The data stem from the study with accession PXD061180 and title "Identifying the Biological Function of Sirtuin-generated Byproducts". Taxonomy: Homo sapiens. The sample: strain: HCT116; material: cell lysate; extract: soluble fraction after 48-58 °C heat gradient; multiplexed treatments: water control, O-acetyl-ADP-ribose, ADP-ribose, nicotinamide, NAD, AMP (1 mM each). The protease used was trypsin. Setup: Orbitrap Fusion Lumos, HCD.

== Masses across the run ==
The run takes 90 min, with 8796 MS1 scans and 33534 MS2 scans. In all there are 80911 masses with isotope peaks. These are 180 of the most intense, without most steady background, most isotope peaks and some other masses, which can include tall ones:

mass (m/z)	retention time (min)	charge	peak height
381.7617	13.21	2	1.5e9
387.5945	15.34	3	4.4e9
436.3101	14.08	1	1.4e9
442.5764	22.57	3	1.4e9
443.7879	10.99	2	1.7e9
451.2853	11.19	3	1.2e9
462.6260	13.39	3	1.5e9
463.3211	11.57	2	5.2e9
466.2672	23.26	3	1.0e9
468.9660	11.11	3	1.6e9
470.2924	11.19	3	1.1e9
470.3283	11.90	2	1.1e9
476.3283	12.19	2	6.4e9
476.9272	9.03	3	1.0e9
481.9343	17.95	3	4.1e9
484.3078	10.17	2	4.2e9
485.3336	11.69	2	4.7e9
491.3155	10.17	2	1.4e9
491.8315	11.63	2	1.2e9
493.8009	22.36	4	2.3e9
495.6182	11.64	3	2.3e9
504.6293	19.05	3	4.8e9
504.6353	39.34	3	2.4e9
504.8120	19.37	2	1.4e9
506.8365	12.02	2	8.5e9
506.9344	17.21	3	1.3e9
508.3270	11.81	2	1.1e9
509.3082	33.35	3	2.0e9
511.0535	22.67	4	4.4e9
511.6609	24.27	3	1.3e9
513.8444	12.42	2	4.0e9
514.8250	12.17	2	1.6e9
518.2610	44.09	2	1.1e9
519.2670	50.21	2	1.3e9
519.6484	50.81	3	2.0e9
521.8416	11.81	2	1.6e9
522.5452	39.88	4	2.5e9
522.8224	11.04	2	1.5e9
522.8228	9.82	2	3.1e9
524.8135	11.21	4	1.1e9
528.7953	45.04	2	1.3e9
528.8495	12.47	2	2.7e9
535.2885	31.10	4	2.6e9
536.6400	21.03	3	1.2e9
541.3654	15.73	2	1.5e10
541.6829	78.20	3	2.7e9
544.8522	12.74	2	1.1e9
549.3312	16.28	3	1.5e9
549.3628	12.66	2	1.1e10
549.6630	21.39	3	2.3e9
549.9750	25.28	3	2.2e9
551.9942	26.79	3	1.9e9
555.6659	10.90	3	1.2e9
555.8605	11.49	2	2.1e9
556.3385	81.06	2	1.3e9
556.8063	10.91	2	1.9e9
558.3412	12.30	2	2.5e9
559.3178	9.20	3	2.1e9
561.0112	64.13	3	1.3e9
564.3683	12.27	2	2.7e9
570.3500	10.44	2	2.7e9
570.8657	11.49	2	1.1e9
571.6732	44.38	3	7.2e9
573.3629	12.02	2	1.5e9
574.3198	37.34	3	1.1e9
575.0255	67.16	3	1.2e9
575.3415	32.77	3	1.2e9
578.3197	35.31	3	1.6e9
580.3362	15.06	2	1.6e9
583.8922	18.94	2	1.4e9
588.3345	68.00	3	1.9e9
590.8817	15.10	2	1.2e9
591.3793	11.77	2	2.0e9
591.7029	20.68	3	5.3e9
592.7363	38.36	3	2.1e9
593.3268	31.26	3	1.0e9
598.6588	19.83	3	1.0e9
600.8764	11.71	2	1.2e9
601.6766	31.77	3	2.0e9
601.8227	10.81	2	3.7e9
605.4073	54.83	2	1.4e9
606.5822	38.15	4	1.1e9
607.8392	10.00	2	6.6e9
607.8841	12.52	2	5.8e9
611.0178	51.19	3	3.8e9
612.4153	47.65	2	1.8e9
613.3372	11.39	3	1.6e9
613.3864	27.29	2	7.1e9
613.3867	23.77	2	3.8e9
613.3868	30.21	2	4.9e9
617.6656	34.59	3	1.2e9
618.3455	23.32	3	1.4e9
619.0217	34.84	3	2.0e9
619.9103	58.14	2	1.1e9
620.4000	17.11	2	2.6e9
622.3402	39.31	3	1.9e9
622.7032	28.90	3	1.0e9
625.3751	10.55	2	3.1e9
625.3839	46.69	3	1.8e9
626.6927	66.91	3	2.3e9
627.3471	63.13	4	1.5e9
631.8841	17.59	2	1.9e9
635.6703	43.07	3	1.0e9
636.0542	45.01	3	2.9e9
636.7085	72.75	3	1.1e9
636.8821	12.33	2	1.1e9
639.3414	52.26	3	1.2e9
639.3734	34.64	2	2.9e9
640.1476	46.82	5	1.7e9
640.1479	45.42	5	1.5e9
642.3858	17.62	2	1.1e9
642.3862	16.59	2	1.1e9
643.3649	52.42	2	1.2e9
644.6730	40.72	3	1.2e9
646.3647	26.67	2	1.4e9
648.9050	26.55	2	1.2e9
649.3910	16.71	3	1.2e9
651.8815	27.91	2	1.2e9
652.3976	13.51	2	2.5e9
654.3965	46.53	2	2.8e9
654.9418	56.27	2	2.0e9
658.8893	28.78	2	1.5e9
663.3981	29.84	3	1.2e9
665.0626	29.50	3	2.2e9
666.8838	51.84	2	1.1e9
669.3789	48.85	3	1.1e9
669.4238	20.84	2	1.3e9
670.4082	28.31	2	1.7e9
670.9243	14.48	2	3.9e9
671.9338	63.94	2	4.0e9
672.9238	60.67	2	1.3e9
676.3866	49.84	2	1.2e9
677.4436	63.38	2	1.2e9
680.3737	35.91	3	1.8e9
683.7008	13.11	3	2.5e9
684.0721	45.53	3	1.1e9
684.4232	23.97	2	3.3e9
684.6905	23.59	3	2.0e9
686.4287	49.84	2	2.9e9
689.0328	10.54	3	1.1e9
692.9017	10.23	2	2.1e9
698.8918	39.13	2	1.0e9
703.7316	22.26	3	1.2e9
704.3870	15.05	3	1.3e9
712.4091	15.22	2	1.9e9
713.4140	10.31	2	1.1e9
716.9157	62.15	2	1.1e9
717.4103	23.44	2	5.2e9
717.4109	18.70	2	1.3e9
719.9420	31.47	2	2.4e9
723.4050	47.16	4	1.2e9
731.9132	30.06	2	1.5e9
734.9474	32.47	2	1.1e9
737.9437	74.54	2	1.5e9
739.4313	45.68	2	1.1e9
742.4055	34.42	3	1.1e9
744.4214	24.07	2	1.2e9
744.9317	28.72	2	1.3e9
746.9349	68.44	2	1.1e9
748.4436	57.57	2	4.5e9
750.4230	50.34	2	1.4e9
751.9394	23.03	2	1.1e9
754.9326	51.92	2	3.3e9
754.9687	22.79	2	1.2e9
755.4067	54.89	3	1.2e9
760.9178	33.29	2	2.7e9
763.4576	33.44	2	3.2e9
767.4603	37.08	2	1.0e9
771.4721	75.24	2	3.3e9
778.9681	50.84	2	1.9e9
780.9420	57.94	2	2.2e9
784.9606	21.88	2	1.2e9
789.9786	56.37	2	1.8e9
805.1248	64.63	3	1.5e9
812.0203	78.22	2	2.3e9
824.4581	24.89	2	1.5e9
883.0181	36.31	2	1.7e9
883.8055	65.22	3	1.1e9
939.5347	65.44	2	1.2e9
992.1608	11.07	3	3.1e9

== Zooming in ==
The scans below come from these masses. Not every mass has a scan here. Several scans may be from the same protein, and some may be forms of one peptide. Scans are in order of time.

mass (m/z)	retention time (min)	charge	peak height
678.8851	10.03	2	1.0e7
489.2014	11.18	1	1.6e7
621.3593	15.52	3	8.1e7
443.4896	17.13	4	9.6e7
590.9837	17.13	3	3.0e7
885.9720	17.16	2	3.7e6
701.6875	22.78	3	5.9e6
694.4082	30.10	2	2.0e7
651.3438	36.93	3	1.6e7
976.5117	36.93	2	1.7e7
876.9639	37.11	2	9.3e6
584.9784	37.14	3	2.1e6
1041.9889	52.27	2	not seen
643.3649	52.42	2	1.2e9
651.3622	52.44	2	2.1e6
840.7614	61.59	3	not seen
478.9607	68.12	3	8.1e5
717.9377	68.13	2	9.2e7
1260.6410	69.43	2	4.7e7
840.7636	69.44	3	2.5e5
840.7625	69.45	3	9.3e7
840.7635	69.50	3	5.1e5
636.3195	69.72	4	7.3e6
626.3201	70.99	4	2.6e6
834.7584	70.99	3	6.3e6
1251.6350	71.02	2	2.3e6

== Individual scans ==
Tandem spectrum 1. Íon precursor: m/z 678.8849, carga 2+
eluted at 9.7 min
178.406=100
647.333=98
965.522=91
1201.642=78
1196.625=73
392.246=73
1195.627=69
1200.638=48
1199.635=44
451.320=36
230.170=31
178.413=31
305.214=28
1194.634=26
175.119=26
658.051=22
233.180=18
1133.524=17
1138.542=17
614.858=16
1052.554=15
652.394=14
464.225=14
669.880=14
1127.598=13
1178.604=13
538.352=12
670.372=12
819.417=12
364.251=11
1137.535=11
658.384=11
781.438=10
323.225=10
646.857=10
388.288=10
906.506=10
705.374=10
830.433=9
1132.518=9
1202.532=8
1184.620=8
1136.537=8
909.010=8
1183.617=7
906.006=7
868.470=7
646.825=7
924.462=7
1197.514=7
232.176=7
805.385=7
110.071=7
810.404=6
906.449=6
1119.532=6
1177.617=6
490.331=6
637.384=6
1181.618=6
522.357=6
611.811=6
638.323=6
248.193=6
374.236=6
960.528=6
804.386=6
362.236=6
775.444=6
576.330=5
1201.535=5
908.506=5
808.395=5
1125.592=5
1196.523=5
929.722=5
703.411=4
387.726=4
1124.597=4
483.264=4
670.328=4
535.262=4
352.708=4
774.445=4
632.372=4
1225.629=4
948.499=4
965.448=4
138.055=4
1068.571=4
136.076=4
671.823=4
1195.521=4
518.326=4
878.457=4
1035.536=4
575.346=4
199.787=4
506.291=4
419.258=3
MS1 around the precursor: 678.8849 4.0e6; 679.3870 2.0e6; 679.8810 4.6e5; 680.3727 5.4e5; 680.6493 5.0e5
Fragment matches: 451.320 -> y1 | 538.352 -> y2 | 652.394 -> y3 | 781.438 -> y4 | 868.470 -> y5 | 965.522 -> y6 | 483.264 -> y6++ | 392.246 -> b1 | 576.330 -> b3 | 705.374 -> b4 | 819.417 -> b5 | 906.449 -> b6 | 948.499 -> y6-NH3 | 364.251 -> a1 | 878.457 -> a6 | 669.880 -> prec-H2O++ | 670.372 -> prec-NH3++ | 305.214 -> tag ion
Assignment: [TMTpro]-SPSENSK[TMTpro]
Conf.: very strong, 99%
Source protein: Oxygen-dependent coproporphyrinogen-III oxidase, mitochondrial (CPOX, P36551)

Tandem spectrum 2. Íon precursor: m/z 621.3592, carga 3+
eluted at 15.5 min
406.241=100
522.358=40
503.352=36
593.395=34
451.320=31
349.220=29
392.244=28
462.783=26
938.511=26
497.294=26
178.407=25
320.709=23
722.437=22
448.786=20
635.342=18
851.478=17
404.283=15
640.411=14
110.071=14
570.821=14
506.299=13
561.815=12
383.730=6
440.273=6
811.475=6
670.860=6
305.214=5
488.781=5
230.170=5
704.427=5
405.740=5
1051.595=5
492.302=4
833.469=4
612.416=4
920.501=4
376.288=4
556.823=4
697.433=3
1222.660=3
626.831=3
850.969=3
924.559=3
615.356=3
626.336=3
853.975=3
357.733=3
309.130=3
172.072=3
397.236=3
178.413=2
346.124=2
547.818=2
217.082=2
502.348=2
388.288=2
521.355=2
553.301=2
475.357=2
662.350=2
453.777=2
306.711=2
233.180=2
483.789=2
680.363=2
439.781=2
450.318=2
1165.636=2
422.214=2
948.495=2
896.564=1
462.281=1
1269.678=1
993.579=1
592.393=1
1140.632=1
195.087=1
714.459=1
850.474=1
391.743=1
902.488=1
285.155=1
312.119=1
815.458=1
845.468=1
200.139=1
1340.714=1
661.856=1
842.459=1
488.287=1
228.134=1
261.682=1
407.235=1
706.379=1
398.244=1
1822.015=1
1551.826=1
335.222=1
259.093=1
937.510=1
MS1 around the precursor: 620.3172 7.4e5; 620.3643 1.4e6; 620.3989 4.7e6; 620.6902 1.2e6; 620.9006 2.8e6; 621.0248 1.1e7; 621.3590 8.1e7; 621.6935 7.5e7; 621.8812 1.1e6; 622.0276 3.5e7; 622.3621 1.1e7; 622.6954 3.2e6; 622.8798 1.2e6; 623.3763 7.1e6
Fragment matches: 451.320 -> y1 | 522.358 -> y2 | 261.682 -> y2++ | 593.395 -> y3 | 722.437 -> y4 | 851.478 -> y5 | 938.511 -> y6 | 1051.595 -> y7 | 1165.636 -> y8 | 1222.660 -> y9 | 680.363 -> y10++ | 404.283 -> b1 | 503.352 -> b2 | 640.411 -> b3 | 320.709 -> b3++ | 697.433 -> b4 | 349.220 -> b4++ | 811.475 -> b5 | 406.241 -> b5++ | 924.559 -> b6 | 462.783 -> b6++ | 506.299 -> b7++ | 1140.632 -> b8 | 570.821 -> b8++ | 1269.678 -> b9 | 635.342 -> b9++ | 1340.714 -> b10 | 670.860 -> b10++ | 706.379 -> b11++ | 704.427 -> y4-H2O | 833.469 -> y5-H2O | 920.501 -> y6-H2O | 397.236 -> b5-H2O++ | 453.777 -> b6-H2O++ | 993.579 -> b7-H2O | 497.294 -> b7-H2O++ | 561.815 -> b8-H2O++ | 626.336 -> b9-H2O++ | 626.831 -> b9-NH3++ | 661.856 -> b10-H2O++ | 662.350 -> b10-NH3++ | 376.288 -> a1 | 475.357 -> a2 | 612.416 -> a3 | 896.564 -> a6 | 615.356 -> prec-H2O+++ | 172.072 -> internal-GN | 195.087 -> internal-HG | 200.139 -> internal-NL-CO | 217.082 -> internal-SE | 228.134 -> internal-NL | 259.093 -> internal-EE | 285.155 -> internal-GNL | 309.130 -> internal-HGN | 346.124 -> internal-SEE | 422.214 -> internal-HGNL | 110.071 -> immonium H | 305.214 -> tag ion
Assignment: [TMTpro]-VVHGNLSEEAAK[TMTpro]
Conf.: very strong, 99%
Source protein: Oxygen-dependent coproporphyrinogen-III oxidase, mitochondrial (CPOX, P36551)

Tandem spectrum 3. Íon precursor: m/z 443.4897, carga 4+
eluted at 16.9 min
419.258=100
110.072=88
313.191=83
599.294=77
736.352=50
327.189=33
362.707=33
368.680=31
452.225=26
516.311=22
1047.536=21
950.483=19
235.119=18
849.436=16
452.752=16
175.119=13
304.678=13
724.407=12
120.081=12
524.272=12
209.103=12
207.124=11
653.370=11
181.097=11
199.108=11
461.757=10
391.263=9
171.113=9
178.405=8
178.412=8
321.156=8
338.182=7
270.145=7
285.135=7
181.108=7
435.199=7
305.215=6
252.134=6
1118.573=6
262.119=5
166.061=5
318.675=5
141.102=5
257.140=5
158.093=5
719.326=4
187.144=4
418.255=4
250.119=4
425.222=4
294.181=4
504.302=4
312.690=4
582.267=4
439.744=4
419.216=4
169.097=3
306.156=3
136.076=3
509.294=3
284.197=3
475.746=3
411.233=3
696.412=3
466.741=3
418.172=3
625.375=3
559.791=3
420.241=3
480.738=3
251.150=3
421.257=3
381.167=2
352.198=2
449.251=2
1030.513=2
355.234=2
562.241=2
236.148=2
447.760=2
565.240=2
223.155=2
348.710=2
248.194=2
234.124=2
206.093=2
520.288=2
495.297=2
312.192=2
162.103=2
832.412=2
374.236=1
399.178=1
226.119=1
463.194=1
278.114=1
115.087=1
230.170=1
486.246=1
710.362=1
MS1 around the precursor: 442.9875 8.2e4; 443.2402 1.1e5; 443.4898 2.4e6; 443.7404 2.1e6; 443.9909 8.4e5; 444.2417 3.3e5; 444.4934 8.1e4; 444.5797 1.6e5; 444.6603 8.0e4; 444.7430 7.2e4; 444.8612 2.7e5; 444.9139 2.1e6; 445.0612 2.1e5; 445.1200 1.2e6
Fragment matches: 175.119 -> y1 | 338.182 -> y2 | 452.225 -> y3 | 599.294 -> y4 | 736.352 -> y5 | 368.680 -> y5++ | 849.436 -> y6 | 425.222 -> y6++ | 950.483 -> y7 | 475.746 -> y7++ | 1047.536 -> y8 | 524.272 -> y8++ | 1118.573 -> y9 | 559.791 -> y9++ | 419.216 -> y10+++ | 419.258 -> b1 | 516.311 -> b2 | 653.370 -> b3 | 327.189 -> b3++ | 724.407 -> b4 | 362.707 -> b4++ | 411.233 -> b5++ | 461.757 -> b6++ | 158.093 -> y1-NH3 | 321.156 -> y2-NH3 | 435.199 -> y3-NH3 | 582.267 -> y4-NH3 | 719.326 -> y5-NH3 | 832.412 -> y6-NH3 | 466.741 -> y7-H2O++ | 1030.513 -> y8-NH3 | 318.675 -> b3-NH3++ | 452.752 -> b6-H2O++ | 509.294 -> b7-H2O++ | 391.263 -> a1 | 625.375 -> a3 | 696.412 -> a4 | 141.102 -> internal-AP-CO | 169.097 -> internal-AP | 171.113 -> internal-PT-CO | 181.097 -> internal-PT-H2O | 181.108 -> internal-HA-CO | 199.108 -> internal-PT | 207.124 -> internal-PH-CO | 209.103 -> internal-HA | 223.155 -> internal-IH-CO | 234.124 -> internal-FN-CO | 235.119 -> internal-PH | 250.119 -> internal-NY-CO | 251.150 -> internal-IH | 252.134 -> internal-APT-H2O | 257.140 -> internal-HF-CO | 262.119 -> internal-FN | 270.145 -> internal-APT | 278.114 -> internal-NY | 285.135 -> internal-HF | 294.181 -> internal-PTI-H2O | 306.156 -> internal-PHA | 312.192 -> internal-PTI | 352.198 -> internal-TIH | 399.178 -> internal-HFN | 449.251 -> internal-PTIH | 562.241 -> internal-HFNY | 710.362 -> internal-PTIHFN | 110.072 -> immonium H | 120.081 -> immonium F | 136.076 -> immonium Y | 305.215 -> tag ion
Assignment: [TMTpro]-NPHAPTIHFNYR
Conf.: very strong, 99%
Source protein: Oxygen-dependent coproporphyrinogen-III oxidase, mitochondrial (CPOX, P36551)

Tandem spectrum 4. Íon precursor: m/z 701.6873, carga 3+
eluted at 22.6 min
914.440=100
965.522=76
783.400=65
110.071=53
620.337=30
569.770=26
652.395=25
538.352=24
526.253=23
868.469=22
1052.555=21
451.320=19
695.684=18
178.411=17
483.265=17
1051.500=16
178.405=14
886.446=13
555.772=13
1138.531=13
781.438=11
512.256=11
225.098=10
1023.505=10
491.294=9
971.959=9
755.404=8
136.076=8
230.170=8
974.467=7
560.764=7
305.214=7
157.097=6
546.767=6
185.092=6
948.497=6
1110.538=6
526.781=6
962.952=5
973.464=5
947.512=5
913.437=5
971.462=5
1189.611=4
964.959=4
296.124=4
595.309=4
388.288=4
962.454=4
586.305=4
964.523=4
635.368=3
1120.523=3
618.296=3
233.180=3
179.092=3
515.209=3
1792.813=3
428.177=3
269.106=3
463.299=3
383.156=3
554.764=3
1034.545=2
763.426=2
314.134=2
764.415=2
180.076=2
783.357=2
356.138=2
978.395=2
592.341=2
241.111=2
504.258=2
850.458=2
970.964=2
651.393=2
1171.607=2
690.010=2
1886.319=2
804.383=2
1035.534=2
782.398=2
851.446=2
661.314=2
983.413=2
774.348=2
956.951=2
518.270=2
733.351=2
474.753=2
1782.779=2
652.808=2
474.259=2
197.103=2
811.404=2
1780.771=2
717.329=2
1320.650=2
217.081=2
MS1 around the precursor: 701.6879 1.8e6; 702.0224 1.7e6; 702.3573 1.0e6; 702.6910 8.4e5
Against scan 1, this peptide measures about 746.28 Da heavier. Shared peaks include scan 1's y1, y2, y3, y4, y5, y6 and y6++. Shifted by that mass: that scan's b1 to 1138.531 (b6 here).
Fragment matches: 451.320 -> y1 | 538.352 -> y2 | 652.395 -> y3 | 781.438 -> y4 | 868.469 -> y5 | 965.522 -> y6 | 483.265 -> y6++ | 1052.555 -> y7 | 526.781 -> y7++ | 1189.611 -> y8 | 595.309 -> y8++ | 1320.650 -> y9 | 491.294 -> b1 | 620.337 -> b2 | 783.400 -> b3 | 914.440 -> b4 | 1051.500 -> b5 | 526.253 -> b5++ | 1138.531 -> b6 | 569.770 -> b6++ | 618.296 -> b7++ | 783.357 -> b10++ | 635.368 -> y3-NH3 | 763.426 -> y4-H2O | 764.415 -> y4-NH3 | 850.458 -> y5-H2O | 851.446 -> y5-NH3 | 947.512 -> y6-H2O | 948.497 -> y6-NH3 | 474.259 -> y6-H2O++ | 474.753 -> y6-NH3++ | 1034.545 -> y7-H2O | 1035.534 -> y7-NH3 | 518.270 -> y7-NH3++ | 1171.607 -> y8-H2O | 586.305 -> y8-H2O++ | 733.351 -> y10-H2O++ | 1120.523 -> b6-H2O | 560.764 -> b6-H2O++ | 652.808 -> b8-H2O++ | 717.329 -> b9-H2O++ | 774.348 -> b10-H2O++ | 463.299 -> a1 | 592.341 -> a2 | 755.404 -> a3 | 886.446 -> a4 | 1023.505 -> a5 | 1110.538 -> a6 | 695.684 -> prec-H2O+++ | 157.097 -> internal-SP-CO | 185.092 -> internal-SP | 197.103 -> internal-HS-CO | 217.081 -> internal-SE | 225.098 -> internal-HS | 241.111 -> internal-MH-CO | 269.106 -> internal-MH | 296.124 -> internal-PSE-H2O | 314.134 -> internal-PSE | 356.138 -> internal-MHS | 428.177 -> internal-PSEN | 515.209 -> internal-PSENS | 110.071 -> immonium H | 136.076 -> immonium Y | 305.214 -> tag ion
Assignment: [TMTpro]-WEYMHSPSENSK[TMTpro]
Conf.: very strong, 99%
Source protein: Oxygen-dependent coproporphyrinogen-III oxidase, mitochondrial (CPOX, P36551)

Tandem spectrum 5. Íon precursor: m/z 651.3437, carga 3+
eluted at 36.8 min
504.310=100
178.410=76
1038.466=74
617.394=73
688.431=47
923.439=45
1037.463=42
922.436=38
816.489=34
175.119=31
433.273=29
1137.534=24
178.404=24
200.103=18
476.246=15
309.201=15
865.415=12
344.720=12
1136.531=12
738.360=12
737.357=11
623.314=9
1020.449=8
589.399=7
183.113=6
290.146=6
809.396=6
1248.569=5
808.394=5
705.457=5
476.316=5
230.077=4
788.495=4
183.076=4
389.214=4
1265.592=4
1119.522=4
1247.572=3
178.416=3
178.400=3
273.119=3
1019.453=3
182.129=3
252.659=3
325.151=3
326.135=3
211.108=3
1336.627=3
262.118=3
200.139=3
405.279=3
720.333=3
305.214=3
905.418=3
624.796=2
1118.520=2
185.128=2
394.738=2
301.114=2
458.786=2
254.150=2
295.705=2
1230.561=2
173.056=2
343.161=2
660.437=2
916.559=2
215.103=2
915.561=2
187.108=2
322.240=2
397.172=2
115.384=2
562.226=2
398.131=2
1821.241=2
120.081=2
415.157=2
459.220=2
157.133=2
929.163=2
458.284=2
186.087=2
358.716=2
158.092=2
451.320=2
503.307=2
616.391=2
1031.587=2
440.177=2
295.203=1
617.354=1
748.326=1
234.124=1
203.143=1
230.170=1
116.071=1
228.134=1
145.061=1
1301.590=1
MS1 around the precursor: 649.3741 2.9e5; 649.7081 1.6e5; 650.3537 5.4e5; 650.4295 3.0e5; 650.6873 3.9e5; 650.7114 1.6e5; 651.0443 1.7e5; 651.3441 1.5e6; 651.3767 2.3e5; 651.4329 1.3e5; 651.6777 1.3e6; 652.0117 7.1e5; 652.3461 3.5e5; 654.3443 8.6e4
Fragment matches: 175.119 -> y1 | 290.146 -> y2 | 389.214 -> y3 | 476.246 -> y4 | 623.314 -> y5 | 737.357 -> y6 | 808.394 -> y7 | 865.415 -> y8 | 922.436 -> y9 | 1037.463 -> y10 | 1136.531 -> y11 | 433.273 -> b1 | 504.310 -> b2 | 617.394 -> b3 | 688.431 -> b4 | 816.489 -> b5 | 915.561 -> b6 | 158.092 -> y1-NH3 | 273.119 -> y2-NH3 | 459.220 -> y4-NH3 | 720.333 -> y6-NH3 | 905.418 -> y9-NH3 | 1019.453 -> y10-H2O | 1118.520 -> y11-H2O | 1247.572 -> y12-NH3 | 405.279 -> a1 | 476.316 -> a2 | 589.399 -> a3 | 660.437 -> a4 | 788.495 -> a5 | 145.061 -> internal-DG-CO | 157.133 -> internal-AL-CO | 173.056 -> internal-DG | 185.128 -> internal-AL | 186.087 -> internal-AN | 187.108 -> internal-SV | 200.103 -> internal-AQ | 200.139 -> internal-QV-CO | 215.103 -> internal-VD | 228.134 -> internal-QV | 230.077 -> internal-DGG | 234.124 -> internal-NF-CO | 262.118 -> internal-NF | 301.114 -> internal-DGGA | 343.161 -> internal-QVD | 120.081 -> immonium F | 305.214 -> tag ion | 916.559 -> b6 isotope
Assignment: [TMTpro]-QALAQVDGGANFSVDR
Conf.: very strong, 99%
Source protein: Oxygen-dependent coproporphyrinogen-III oxidase, mitochondrial (CPOX, P36551)

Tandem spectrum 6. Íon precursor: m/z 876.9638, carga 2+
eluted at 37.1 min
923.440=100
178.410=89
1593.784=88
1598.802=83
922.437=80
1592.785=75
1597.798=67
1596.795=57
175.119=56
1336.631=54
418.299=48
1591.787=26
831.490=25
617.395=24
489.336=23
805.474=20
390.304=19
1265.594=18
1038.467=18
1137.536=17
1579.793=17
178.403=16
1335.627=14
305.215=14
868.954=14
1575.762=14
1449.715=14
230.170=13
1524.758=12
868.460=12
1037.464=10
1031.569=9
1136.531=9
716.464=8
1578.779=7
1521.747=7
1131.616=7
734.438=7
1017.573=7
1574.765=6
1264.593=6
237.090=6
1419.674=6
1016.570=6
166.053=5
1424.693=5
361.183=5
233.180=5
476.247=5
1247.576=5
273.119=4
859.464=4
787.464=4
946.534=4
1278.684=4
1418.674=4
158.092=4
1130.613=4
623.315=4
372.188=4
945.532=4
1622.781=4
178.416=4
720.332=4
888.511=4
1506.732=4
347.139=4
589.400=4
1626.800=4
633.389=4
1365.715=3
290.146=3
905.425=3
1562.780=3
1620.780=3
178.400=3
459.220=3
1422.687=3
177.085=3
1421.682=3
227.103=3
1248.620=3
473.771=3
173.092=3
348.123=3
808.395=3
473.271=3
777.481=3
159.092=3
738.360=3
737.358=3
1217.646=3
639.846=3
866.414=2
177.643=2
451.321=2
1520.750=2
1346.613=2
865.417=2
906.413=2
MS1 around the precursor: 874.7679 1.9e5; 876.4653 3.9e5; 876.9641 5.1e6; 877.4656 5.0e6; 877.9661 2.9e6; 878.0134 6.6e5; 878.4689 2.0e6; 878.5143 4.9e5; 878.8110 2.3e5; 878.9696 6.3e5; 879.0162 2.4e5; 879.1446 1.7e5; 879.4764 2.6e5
Compared with scan 5, this peptide measures about 199.10 Da lighter. Recurring here: that scan's y4, y5, y6, y7, y8, y9, y10 and y11. Shifted by that mass: that scan's b3 to 418.299 (b1 here), b4 to 489.336 (b2 here), b5 to 617.395 (b3 here), b6 to 716.464 (b4 here).
Fragment matches: 175.119 -> y1 | 290.146 -> y2 | 476.247 -> y4 | 623.315 -> y5 | 737.358 -> y6 | 808.395 -> y7 | 865.417 -> y8 | 922.437 -> y9 | 1037.464 -> y10 | 1136.531 -> y11 | 1264.593 -> y12 | 1335.627 -> y13 | 418.299 -> b1 | 489.336 -> b2 | 617.395 -> b3 | 716.464 -> b4 | 831.490 -> b5 | 888.511 -> b6 | 945.532 -> b7 | 1016.570 -> b8 | 1130.613 -> b9 | 158.092 -> y1-NH3 | 273.119 -> y2-NH3 | 372.188 -> y3-NH3 | 459.220 -> y4-NH3 | 720.332 -> y6-NH3 | 1247.576 -> y12-NH3 | 390.304 -> a1 | 589.400 -> a3 | 305.215 -> tag ion | 866.414 -> y8 isotope | 946.534 -> b7 isotope | 1017.573 -> b8 isotope
Assignment: [TMTpro]-LAQVDGGANFSVDR
Conf.: very strong, 99%
Source protein: Oxygen-dependent coproporphyrinogen-III oxidase, mitochondrial (CPOX, P36551)

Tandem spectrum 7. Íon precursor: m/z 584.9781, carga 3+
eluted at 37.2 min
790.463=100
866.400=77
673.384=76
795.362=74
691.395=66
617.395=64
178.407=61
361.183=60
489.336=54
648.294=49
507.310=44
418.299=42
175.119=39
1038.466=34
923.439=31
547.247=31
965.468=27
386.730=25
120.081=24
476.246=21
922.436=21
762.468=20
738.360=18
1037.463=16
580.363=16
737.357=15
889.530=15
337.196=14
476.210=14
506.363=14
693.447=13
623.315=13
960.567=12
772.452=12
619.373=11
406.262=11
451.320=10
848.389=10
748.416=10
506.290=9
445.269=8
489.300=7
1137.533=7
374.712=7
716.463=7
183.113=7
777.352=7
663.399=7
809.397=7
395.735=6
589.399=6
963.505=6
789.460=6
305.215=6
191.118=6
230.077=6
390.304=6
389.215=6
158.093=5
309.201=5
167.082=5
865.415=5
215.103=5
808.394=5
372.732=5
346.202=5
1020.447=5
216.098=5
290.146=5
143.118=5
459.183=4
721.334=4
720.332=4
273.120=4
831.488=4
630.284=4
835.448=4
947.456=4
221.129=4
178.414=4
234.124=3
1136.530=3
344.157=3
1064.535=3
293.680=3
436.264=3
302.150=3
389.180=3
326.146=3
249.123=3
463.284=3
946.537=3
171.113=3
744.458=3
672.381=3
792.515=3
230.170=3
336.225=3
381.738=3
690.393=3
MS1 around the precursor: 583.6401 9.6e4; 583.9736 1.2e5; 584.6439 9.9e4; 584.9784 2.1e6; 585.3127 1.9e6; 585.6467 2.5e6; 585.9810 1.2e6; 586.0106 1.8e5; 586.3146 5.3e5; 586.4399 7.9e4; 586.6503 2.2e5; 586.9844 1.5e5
Same neutral mass as scan 6, in a different charge state and at about the same time. The peaks in common include that scan's y4, y5, y6, y7, y8, y9, y10 and y11.
Fragment matches: 175.119 -> y1 | 290.146 -> y2 | 389.215 -> y3 | 476.246 -> y4 | 623.315 -> y5 | 737.357 -> y6 | 808.394 -> y7 | 865.415 -> y8 | 922.436 -> y9 | 1037.463 -> y10 | 1136.530 -> y11 | 418.299 -> b1 | 489.336 -> b2 | 617.395 -> b3 | 716.463 -> b4 | 831.488 -> b5 | 158.093 -> y1-NH3 | 273.120 -> y2-NH3 | 720.332 -> y6-NH3 | 848.389 -> y8-NH3 | 1020.447 -> y10-NH3 | 390.304 -> a1 | 589.399 -> a3 | 230.077 -> internal-DGG | 120.081 -> immonium F | 305.215 -> tag ion
Assignment: [TMTpro]-LAQVDGGANFSVDR
Conf.: very strong, 99%
Source protein: Oxygen-dependent coproporphyrinogen-III oxidase, mitochondrial (CPOX, P36551)

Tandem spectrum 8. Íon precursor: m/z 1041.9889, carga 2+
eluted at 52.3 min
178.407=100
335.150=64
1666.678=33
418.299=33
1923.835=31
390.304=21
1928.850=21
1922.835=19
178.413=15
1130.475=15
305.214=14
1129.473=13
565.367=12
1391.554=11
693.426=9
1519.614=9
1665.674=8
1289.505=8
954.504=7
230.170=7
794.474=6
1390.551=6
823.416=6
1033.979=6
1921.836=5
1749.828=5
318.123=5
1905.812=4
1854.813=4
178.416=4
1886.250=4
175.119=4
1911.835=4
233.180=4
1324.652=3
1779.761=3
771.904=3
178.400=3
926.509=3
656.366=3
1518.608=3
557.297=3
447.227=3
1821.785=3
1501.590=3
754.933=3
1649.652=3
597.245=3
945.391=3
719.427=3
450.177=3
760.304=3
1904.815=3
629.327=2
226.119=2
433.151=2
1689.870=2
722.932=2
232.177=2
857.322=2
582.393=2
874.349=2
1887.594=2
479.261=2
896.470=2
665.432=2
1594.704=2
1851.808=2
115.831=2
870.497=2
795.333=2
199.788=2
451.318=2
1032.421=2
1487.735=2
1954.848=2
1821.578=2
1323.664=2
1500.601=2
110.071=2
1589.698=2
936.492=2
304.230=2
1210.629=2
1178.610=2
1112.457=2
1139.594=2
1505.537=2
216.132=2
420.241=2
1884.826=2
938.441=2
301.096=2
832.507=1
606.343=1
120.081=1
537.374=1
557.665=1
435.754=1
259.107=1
Fragment matches: 175.119 -> y1 | 335.150 -> y2 | 450.177 -> y3 | 597.245 -> y4 | 760.304 -> y5 | 874.349 -> y6 | 945.391 -> y7 | 1032.421 -> y8 | 1129.473 -> y9 | 1289.505 -> y10 | 1390.551 -> y11 | 1518.608 -> y12 | 1665.674 -> y13 | 418.299 -> b1 | 565.367 -> b2 | 693.426 -> b3 | 794.474 -> b4 | 954.504 -> b5 | 1323.664 -> b9 | 318.123 -> y2-NH3 | 433.151 -> y3-NH3 | 857.322 -> y6-NH3 | 1112.457 -> y9-NH3 | 1500.601 -> y12-H2O | 1501.590 -> y12-NH3 | 936.492 -> b5-H2O | 390.304 -> a1 | 537.374 -> a2 | 665.432 -> a3 | 926.509 -> a5 | 120.081 -> immonium F | 305.214 -> tag ion | 1130.475 -> y9 isotope
Assignment: [TMTpro]-IFQTC[Carbamidomethyl]PSANYFDC[Carbamidomethyl]R
Conf.: very strong, 99%
Source protein: Proteasome subunit alpha type-1 (PSMA1, P25786)

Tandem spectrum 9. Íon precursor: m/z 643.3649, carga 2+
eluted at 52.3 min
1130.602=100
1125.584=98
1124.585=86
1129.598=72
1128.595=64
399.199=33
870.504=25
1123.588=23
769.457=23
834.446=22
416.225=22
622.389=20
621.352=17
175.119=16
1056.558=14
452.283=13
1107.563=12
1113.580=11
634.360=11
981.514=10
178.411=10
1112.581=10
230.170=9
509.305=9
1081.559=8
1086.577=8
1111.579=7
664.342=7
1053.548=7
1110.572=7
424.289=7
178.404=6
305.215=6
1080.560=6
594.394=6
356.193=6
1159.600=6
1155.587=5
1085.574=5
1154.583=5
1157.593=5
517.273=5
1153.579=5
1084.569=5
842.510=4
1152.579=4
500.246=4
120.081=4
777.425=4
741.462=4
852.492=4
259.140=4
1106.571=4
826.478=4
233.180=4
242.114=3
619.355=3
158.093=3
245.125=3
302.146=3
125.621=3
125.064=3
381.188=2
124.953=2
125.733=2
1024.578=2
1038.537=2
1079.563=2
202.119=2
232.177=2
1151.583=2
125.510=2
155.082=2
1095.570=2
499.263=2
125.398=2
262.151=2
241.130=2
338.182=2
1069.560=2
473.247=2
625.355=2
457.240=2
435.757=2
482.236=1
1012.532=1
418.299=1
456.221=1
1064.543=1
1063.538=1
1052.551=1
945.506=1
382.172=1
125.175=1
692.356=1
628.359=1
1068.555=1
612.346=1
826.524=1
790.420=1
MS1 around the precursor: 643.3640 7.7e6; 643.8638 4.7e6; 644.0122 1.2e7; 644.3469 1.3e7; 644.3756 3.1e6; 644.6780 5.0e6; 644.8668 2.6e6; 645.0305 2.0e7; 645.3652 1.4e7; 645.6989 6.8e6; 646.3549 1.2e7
Fragment matches: 175.119 -> y1 | 262.151 -> y2 | 416.225 -> y4 | 517.273 -> y5 | 259.140 -> y5++ | 664.342 -> y6 | 777.425 -> y7 | 834.446 -> y8 | 452.283 -> b1 | 509.305 -> b2 | 622.389 -> b3 | 769.457 -> b4 | 870.504 -> b5 | 1024.578 -> b7 | 158.093 -> y1-NH3 | 245.125 -> y2-NH3 | 302.146 -> y3-NH3 | 399.199 -> y4-NH3 | 499.263 -> y5-H2O | 500.246 -> y5-NH3 | 852.492 -> b5-H2O | 424.289 -> a1 | 594.394 -> a3 | 741.462 -> a4 | 842.510 -> a5 | 634.360 -> prec-H2O++ | 242.114 -> internal-PGS | 120.081 -> immonium F | 305.215 -> tag ion
Assignment: [TMTpro]-FGLFTPGSR
Conf.: very strong, 99%
Source protein: Oxygen-dependent coproporphyrinogen-III oxidase, mitochondrial (CPOX, P36551)

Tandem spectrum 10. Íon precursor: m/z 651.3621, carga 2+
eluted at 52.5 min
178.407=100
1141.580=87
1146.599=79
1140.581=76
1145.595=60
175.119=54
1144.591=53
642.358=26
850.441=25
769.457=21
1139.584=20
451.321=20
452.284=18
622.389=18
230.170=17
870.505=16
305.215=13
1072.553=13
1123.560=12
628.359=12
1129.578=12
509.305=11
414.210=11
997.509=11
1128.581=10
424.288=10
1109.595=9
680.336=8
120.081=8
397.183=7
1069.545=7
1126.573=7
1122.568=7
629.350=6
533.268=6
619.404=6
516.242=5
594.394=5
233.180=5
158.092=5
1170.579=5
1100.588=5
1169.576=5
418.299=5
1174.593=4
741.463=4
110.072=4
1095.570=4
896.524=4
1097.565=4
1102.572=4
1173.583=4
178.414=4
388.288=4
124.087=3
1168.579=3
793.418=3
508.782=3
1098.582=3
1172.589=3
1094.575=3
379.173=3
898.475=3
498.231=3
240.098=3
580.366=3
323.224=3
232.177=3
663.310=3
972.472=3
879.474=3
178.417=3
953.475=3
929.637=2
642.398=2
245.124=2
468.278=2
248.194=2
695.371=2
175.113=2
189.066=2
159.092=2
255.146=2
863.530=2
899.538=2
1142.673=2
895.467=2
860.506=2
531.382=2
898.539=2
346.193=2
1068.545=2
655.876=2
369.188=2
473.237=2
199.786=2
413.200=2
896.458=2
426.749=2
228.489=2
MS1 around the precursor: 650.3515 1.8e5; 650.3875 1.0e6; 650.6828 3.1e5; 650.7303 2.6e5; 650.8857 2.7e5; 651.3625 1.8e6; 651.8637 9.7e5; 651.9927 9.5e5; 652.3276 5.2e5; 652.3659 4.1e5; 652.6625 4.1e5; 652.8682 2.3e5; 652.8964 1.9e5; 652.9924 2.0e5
Compared with scan 9, the neutral mass is about 15.99 Da heavier. The peaks in common include that scan's b1, b2, b3, b4, b5 and y1. Shifted by that mass: that scan's y5 to 533.268, y6 to 680.336, y7 to 793.418, y8 to 850.441.
Fragment matches: 175.119 -> y1 | 533.268 -> y5 | 680.336 -> y6 | 793.418 -> y7 | 850.441 -> y8 | 452.284 -> b1 | 509.305 -> b2 | 622.389 -> b3 | 769.457 -> b4 | 870.505 -> b5 | 158.092 -> y1-NH3 | 245.124 -> y2-NH3 | 414.210 -> y4-H2O | 516.242 -> y5-NH3 | 663.310 -> y6-NH3 | 1109.595 -> b8-H2O | 424.288 -> a1 | 594.394 -> a3 | 741.463 -> a4 | 642.358 -> prec-H2O++ | 120.081 -> immonium F | 305.215 -> tag ion
Assignment: [TMTpro]-FGLFTP[Oxidation]GSR
Conf.: moderate, 75%
Source protein: Oxygen-dependent coproporphyrinogen-III oxidase, mitochondrial (CPOX, P36551), if the peptide is right

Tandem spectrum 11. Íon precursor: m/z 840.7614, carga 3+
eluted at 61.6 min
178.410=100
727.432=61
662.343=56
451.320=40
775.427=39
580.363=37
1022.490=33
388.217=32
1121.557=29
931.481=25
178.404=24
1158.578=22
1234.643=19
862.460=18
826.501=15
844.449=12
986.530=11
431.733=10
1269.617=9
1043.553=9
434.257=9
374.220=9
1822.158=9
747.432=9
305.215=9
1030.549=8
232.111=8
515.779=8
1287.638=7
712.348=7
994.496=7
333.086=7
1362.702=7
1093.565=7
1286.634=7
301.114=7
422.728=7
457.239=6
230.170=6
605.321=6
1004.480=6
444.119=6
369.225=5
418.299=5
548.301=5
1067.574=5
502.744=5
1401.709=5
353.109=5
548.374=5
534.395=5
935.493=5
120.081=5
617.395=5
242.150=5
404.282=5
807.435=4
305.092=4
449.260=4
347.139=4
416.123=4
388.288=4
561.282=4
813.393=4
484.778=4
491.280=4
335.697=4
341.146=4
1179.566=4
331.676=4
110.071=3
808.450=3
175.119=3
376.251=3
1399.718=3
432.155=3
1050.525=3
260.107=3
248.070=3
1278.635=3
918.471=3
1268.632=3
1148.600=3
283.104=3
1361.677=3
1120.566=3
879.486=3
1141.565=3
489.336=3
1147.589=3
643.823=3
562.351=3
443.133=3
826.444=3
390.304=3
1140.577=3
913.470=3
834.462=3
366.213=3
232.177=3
Fragment matches: 451.320 -> y1 | 580.363 -> y2 | 727.432 -> y3 | 826.501 -> y4 | 986.530 -> y5 | 1043.553 -> y6 | 1158.578 -> y7 | 1286.634 -> y8 | 643.823 -> y8++ | 1399.718 -> y9 | 434.257 -> b1 | 491.280 -> b2 | 548.301 -> b3 | 605.321 -> b4 | 662.343 -> b5 | 775.427 -> b6 | 862.460 -> b7 | 1022.490 -> b8 | 1121.557 -> b9 | 1234.643 -> b10 | 1362.702 -> b11 | 562.351 -> y2-H2O | 1140.577 -> y7-H2O | 1268.632 -> y8-H2O | 1269.617 -> y8-NH3 | 844.449 -> b7-H2O | 1004.480 -> b8-H2O | 747.432 -> a6 | 834.462 -> a7 | 994.496 -> a8 | 1093.565 -> a9 | 232.111 -> internal-C[Carbamidomethyl]V-CO | 242.150 -> internal-LQ | 248.070 -> internal-SC[Carbamidomethyl] | 260.107 -> internal-C[Carbamidomethyl]V | 301.114 -> internal-QDG | 333.086 -> internal-DGC[Carbamidomethyl] | 347.139 -> internal-SC[Carbamidomethyl]V | 432.155 -> internal-DGC[Carbamidomethyl]V | 120.081 -> immonium F | 305.215 -> tag ion | 1287.638 -> y8 isotope
Assignment: [TMTpro]-EGGGGISC[Carbamidomethyl]VLQDGC[Carbamidomethyl]VFEK[TMTpro]
Conf.: very strong, 99%
Source protein: Oxygen-dependent coproporphyrinogen-III oxidase, mitochondrial (CPOX, P36551)

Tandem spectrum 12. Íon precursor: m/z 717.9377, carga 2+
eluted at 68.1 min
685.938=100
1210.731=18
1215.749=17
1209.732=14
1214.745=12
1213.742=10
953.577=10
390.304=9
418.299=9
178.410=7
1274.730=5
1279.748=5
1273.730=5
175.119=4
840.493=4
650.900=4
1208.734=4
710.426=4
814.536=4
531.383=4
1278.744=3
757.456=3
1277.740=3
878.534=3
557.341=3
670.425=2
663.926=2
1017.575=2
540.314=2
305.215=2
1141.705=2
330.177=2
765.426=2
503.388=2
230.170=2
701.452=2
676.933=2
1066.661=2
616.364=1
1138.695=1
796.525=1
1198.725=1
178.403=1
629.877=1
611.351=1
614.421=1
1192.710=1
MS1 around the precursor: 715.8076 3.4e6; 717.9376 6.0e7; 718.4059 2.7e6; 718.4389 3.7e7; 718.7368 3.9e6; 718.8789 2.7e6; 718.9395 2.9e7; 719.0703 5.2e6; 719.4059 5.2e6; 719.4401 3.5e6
Fragment matches: 175.119 -> y1 | 557.341 -> y5 | 670.425 -> y6 | 757.456 -> y7 | 1017.575 -> y9 | 418.299 -> b1 | 531.383 -> b2 | 878.534 -> b5 | 330.177 -> y3-NH3 | 540.314 -> y5-NH3 | 840.493 -> y8-CH4SO | 953.577 -> y9-CH4SO | 614.421 -> b3-CH4SO | 701.452 -> b4-CH4SO | 814.536 -> b5-CH4SO | 390.304 -> a1 | 503.388 -> a2 | 685.938 -> prec-CH4SO++ | 305.215 -> tag ion
Assignment: [TMTpro]-ILM[Oxidation]SLPLTAR
Conf.: strong, 95%
Source protein: Oxygen-dependent coproporphyrinogen-III oxidase, mitochondrial (CPOX, P36551)

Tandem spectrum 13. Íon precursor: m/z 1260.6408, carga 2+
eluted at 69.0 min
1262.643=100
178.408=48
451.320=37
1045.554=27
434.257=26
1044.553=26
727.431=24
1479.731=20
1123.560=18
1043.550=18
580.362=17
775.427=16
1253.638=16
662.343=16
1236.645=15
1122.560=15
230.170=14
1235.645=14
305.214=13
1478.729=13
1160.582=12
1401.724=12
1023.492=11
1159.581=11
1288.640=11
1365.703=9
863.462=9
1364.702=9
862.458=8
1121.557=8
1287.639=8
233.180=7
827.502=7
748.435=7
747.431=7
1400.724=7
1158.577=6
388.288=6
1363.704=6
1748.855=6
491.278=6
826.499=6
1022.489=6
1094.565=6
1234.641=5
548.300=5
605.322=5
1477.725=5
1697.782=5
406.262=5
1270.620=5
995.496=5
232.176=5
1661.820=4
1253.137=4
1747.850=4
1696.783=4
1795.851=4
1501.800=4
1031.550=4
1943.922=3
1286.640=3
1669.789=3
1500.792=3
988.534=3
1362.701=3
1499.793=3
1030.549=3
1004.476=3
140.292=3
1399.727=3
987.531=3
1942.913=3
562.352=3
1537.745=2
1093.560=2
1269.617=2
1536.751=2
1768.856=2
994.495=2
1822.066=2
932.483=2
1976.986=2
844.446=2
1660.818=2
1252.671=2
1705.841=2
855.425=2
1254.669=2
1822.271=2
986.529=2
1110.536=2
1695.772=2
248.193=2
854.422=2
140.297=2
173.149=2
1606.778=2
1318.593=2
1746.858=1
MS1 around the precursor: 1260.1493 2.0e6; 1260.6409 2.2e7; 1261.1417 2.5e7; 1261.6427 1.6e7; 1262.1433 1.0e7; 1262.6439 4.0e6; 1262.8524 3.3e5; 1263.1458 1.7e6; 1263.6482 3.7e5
Same neutral mass as scan 11, in a different charge state, but 7 min later. Recurring here: scan 11's y2, y3, y4, y5, y6, y7, y8 and y9.
Fragment matches: 451.320 -> y1 | 580.362 -> y2 | 727.431 -> y3 | 826.499 -> y4 | 986.529 -> y5 | 1043.550 -> y6 | 1158.577 -> y7 | 1286.640 -> y8 | 1399.727 -> y9 | 434.257 -> b1 | 491.278 -> b2 | 548.300 -> b3 | 605.322 -> b4 | 662.343 -> b5 | 775.427 -> b6 | 862.458 -> b7 | 1022.489 -> b8 | 1121.557 -> b9 | 1234.641 -> b10 | 1362.701 -> b11 | 1477.725 -> b12 | 562.352 -> y2-H2O | 1269.617 -> y8-NH3 | 844.446 -> b7-H2O | 1004.476 -> b8-H2O | 406.262 -> a1 | 747.431 -> a6 | 994.495 -> a8 | 1093.560 -> a9 | 305.214 -> tag ion | 863.462 -> b7 isotope
Assignment: [TMTpro]-EGGGGISC[Carbamidomethyl]VLQDGC[Carbamidomethyl]VFEK[TMTpro]
Conf.: very strong, 99%
Source protein: Oxygen-dependent coproporphyrinogen-III oxidase, mitochondrial (CPOX, P36551)

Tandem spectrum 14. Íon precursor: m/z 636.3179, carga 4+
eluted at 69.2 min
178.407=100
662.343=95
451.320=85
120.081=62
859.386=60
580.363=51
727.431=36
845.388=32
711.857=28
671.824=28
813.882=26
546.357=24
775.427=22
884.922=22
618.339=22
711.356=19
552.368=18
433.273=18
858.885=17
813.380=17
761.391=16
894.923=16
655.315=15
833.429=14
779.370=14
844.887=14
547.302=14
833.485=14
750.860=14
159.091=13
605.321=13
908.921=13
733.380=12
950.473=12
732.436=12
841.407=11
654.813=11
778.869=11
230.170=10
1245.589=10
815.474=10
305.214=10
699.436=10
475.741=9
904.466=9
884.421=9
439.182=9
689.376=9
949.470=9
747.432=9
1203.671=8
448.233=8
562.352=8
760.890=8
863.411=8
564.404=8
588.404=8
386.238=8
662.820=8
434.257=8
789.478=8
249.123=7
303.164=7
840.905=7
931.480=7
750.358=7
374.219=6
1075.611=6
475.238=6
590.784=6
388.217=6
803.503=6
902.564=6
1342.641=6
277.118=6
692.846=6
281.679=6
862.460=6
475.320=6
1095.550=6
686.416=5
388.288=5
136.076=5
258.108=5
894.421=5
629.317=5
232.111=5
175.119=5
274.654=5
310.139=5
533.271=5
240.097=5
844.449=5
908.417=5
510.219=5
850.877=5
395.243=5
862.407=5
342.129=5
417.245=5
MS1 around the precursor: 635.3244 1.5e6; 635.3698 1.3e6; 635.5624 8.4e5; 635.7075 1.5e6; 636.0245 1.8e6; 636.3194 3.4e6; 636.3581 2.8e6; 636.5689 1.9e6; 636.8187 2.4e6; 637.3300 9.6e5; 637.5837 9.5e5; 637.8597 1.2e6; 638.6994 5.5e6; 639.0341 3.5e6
Compared with scan 13, this peptide measures about 21.98 Da heavier. Shared peaks include that scan's b1, b4, b5, b6, b7, y1, y2 and y3.
Fragment matches: 451.320 -> y1 | 580.363 -> y2 | 727.431 -> y3 | 590.784 -> y7++ | 654.813 -> y8++ | 711.356 -> y9++ | 760.890 -> y10++ | 840.905 -> y11++ | 884.421 -> y12++ | 434.257 -> b1 | 605.321 -> b4 | 662.343 -> b5 | 775.427 -> b6 | 862.460 -> b7 | 562.352 -> y2-H2O | 281.679 -> y2-H2O++ | 844.449 -> b7-H2O | 747.432 -> a6 | 120.081 -> immonium F | 305.214 -> tag ion | 655.315 -> y8++ isotope | 711.857 -> y9++ isotope | 841.407 -> y11++ isotope
Assignment: [TMTpro]-EGGGGISC[Carbamidomethyl]VLQDGC[Carbamidomethyl]VFEK[TMTpro] and a sodium ion in place of a proton (+21.982 Da), position not fixed by the fragments
Conf.: strong, 90%
Source protein: Oxygen-dependent coproporphyrinogen-III oxidase, mitochondrial (CPOX, P36551)

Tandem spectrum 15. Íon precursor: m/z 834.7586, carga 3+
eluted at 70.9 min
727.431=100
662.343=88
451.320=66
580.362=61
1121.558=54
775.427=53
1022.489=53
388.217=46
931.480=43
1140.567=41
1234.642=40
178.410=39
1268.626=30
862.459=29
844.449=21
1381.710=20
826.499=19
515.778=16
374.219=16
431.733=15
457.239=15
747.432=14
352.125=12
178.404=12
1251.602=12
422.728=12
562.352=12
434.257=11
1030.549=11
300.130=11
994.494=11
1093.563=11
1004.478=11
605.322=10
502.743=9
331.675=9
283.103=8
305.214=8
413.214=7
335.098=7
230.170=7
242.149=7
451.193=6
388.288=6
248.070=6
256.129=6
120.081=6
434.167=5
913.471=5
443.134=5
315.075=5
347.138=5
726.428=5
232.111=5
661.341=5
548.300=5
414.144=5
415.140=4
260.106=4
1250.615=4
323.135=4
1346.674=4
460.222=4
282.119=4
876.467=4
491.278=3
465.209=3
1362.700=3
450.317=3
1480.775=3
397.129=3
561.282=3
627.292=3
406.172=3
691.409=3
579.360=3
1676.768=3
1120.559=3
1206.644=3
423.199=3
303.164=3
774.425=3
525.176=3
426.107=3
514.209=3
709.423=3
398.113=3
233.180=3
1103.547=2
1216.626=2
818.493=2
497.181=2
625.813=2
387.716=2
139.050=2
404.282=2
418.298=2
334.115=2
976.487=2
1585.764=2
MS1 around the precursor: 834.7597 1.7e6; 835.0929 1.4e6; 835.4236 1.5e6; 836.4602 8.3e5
Against scan 11, this peptide measures about 18.01 Da lighter. The peaks in common include scan 11's b8, b9, b10, b11, y1, y2, y3 and y4. Moved by the same mass: that scan's y7 to 1140.567, y8 to 1268.626, y9 to 1381.710.
Fragment matches: 451.320 -> y1 | 580.362 -> y2 | 727.431 -> y3 | 826.499 -> y4 | 1140.567 -> y7 | 1268.626 -> y8 | 1381.710 -> y9 | 1480.775 -> y10 | 434.257 -> b1 | 491.278 -> b2 | 548.300 -> b3 | 605.322 -> b4 | 662.343 -> b5 | 775.427 -> b6 | 862.459 -> b7 | 1022.489 -> b8 | 1121.558 -> b9 | 1234.642 -> b10 | 1362.700 -> b11 | 1676.768 -> b14 | 562.352 -> y2-H2O | 709.423 -> y3-H2O | 1250.615 -> y8-H2O | 1251.602 -> y8-NH3 | 625.813 -> y8-H2O++ | 844.449 -> b7-H2O | 1004.478 -> b8-H2O | 1103.547 -> b9-H2O | 1216.626 -> b10-H2O | 747.432 -> a6 | 994.494 -> a8 | 1093.563 -> a9 | 1206.644 -> a10 | 232.111 -> internal-C[Carbamidomethyl]V-CO | 242.149 -> internal-LQ | 248.070 -> internal-SC[Carbamidomethyl] | 260.106 -> internal-C[Carbamidomethyl]V | 283.103 -> internal-QD[Dehydrated]G | 315.075 -> internal-D[Dehydrated]GC[Carbamidomethyl] | 347.138 -> internal-SC[Carbamidomethyl]V | 414.144 -> internal-D[Dehydrated]GC[Carbamidomethyl]V | 443.134 -> internal-QD[Dehydrated]GC[Carbamidomethyl] | 460.222 -> internal-ISC[Carbamidomethyl]V | 120.081 -> immonium F | 305.214 -> tag ion
Assignment: [TMTpro]-EGGGGISC[Carbamidomethyl]VLQD[Dehydrated]GC[Carbamidomethyl]VFEK[TMTpro]
Conf.: strong, 90%
Source protein: Oxygen-dependent coproporphyrinogen-III oxidase, mitochondrial (CPOX, P36551)

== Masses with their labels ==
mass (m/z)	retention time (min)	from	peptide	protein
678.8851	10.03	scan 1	[TMTpro]-SPSENSK[TMTpro]	CPOX
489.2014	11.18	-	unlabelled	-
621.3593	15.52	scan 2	[TMTpro]-VVHGNLSEEAAK[TMTpro]	CPOX
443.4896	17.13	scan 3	[TMTpro]-NPHAPTIHFNYR	CPOX
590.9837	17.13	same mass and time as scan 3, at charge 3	[TMTpro]-NPHAPTIHFNYR	CPOX
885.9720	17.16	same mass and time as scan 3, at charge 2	[TMTpro]-NPHAPTIHFNYR	CPOX
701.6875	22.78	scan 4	[TMTpro]-WEYMHSPSENSK[TMTpro]	CPOX
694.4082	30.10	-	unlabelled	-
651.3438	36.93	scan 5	[TMTpro]-QALAQVDGGANFSVDR	CPOX
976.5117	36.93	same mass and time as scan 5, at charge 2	[TMTpro]-QALAQVDGGANFSVDR	CPOX
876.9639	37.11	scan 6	[TMTpro]-LAQVDGGANFSVDR	CPOX
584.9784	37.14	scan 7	[TMTpro]-LAQVDGGANFSVDR	CPOX
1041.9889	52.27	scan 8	[TMTpro]-IFQTC[Carbamidomethyl]PSANYFDC[Carbamidomethyl]R	PSMA1
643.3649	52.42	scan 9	[TMTpro]-FGLFTPGSR	CPOX
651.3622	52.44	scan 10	[TMTpro]-FGLFTP[Oxidation]GSR (uncertain)	CPOX, if the peptide is right
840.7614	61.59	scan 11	[TMTpro]-EGGGGISC[Carbamidomethyl]VLQDGC[Carbamidomethyl]VFEK[TMTpro]	CPOX
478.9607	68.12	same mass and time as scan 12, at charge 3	[TMTpro]-ILM[Oxidation]SLPLTAR	CPOX
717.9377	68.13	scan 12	[TMTpro]-ILM[Oxidation]SLPLTAR	CPOX
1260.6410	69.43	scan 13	[TMTpro]-EGGGGISC[Carbamidomethyl]VLQDGC[Carbamidomethyl]VFEK[TMTpro]	CPOX
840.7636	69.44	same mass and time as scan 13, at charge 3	[TMTpro]-EGGGGISC[Carbamidomethyl]VLQDGC[Carbamidomethyl]VFEK[TMTpro]	CPOX
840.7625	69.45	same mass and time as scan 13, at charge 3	[TMTpro]-EGGGGISC[Carbamidomethyl]VLQDGC[Carbamidomethyl]VFEK[TMTpro]	CPOX
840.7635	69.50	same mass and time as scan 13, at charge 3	[TMTpro]-EGGGGISC[Carbamidomethyl]VLQDGC[Carbamidomethyl]VFEK[TMTpro]	CPOX
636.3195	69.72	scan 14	[TMTpro]-EGGGGISC[Carbamidomethyl]VLQDGC[Carbamidomethyl]VFEK[TMTpro] with a sodium ion in place of a proton (+21.982 Da) (unlocalised)	CPOX
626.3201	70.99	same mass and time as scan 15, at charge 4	[TMTpro]-EGGGGISC[Carbamidomethyl]VLQD[Dehydrated]GC[Carbamidomethyl]VFEK[TMTpro]	CPOX
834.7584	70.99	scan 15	[TMTpro]-EGGGGISC[Carbamidomethyl]VLQD[Dehydrated]GC[Carbamidomethyl]VFEK[TMTpro]	CPOX
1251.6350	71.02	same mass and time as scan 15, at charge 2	[TMTpro]-EGGGGISC[Carbamidomethyl]VLQD[Dehydrated]GC[Carbamidomethyl]VFEK[TMTpro]	CPOX

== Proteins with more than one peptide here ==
- Scans 1, 2, 3, 4, 5, 6, 7, 9, 11, 12, 13, 14 and 15: 9 peptides of Oxygen-dependent coproporphyrinogen-III oxidase, mitochondrial (CPOX, P36551). These scans cover residues 165-180, 185-202, 209-220, 251-262, 405-413 and 417-438 of its 454 residues. Scan 10 may belong here too.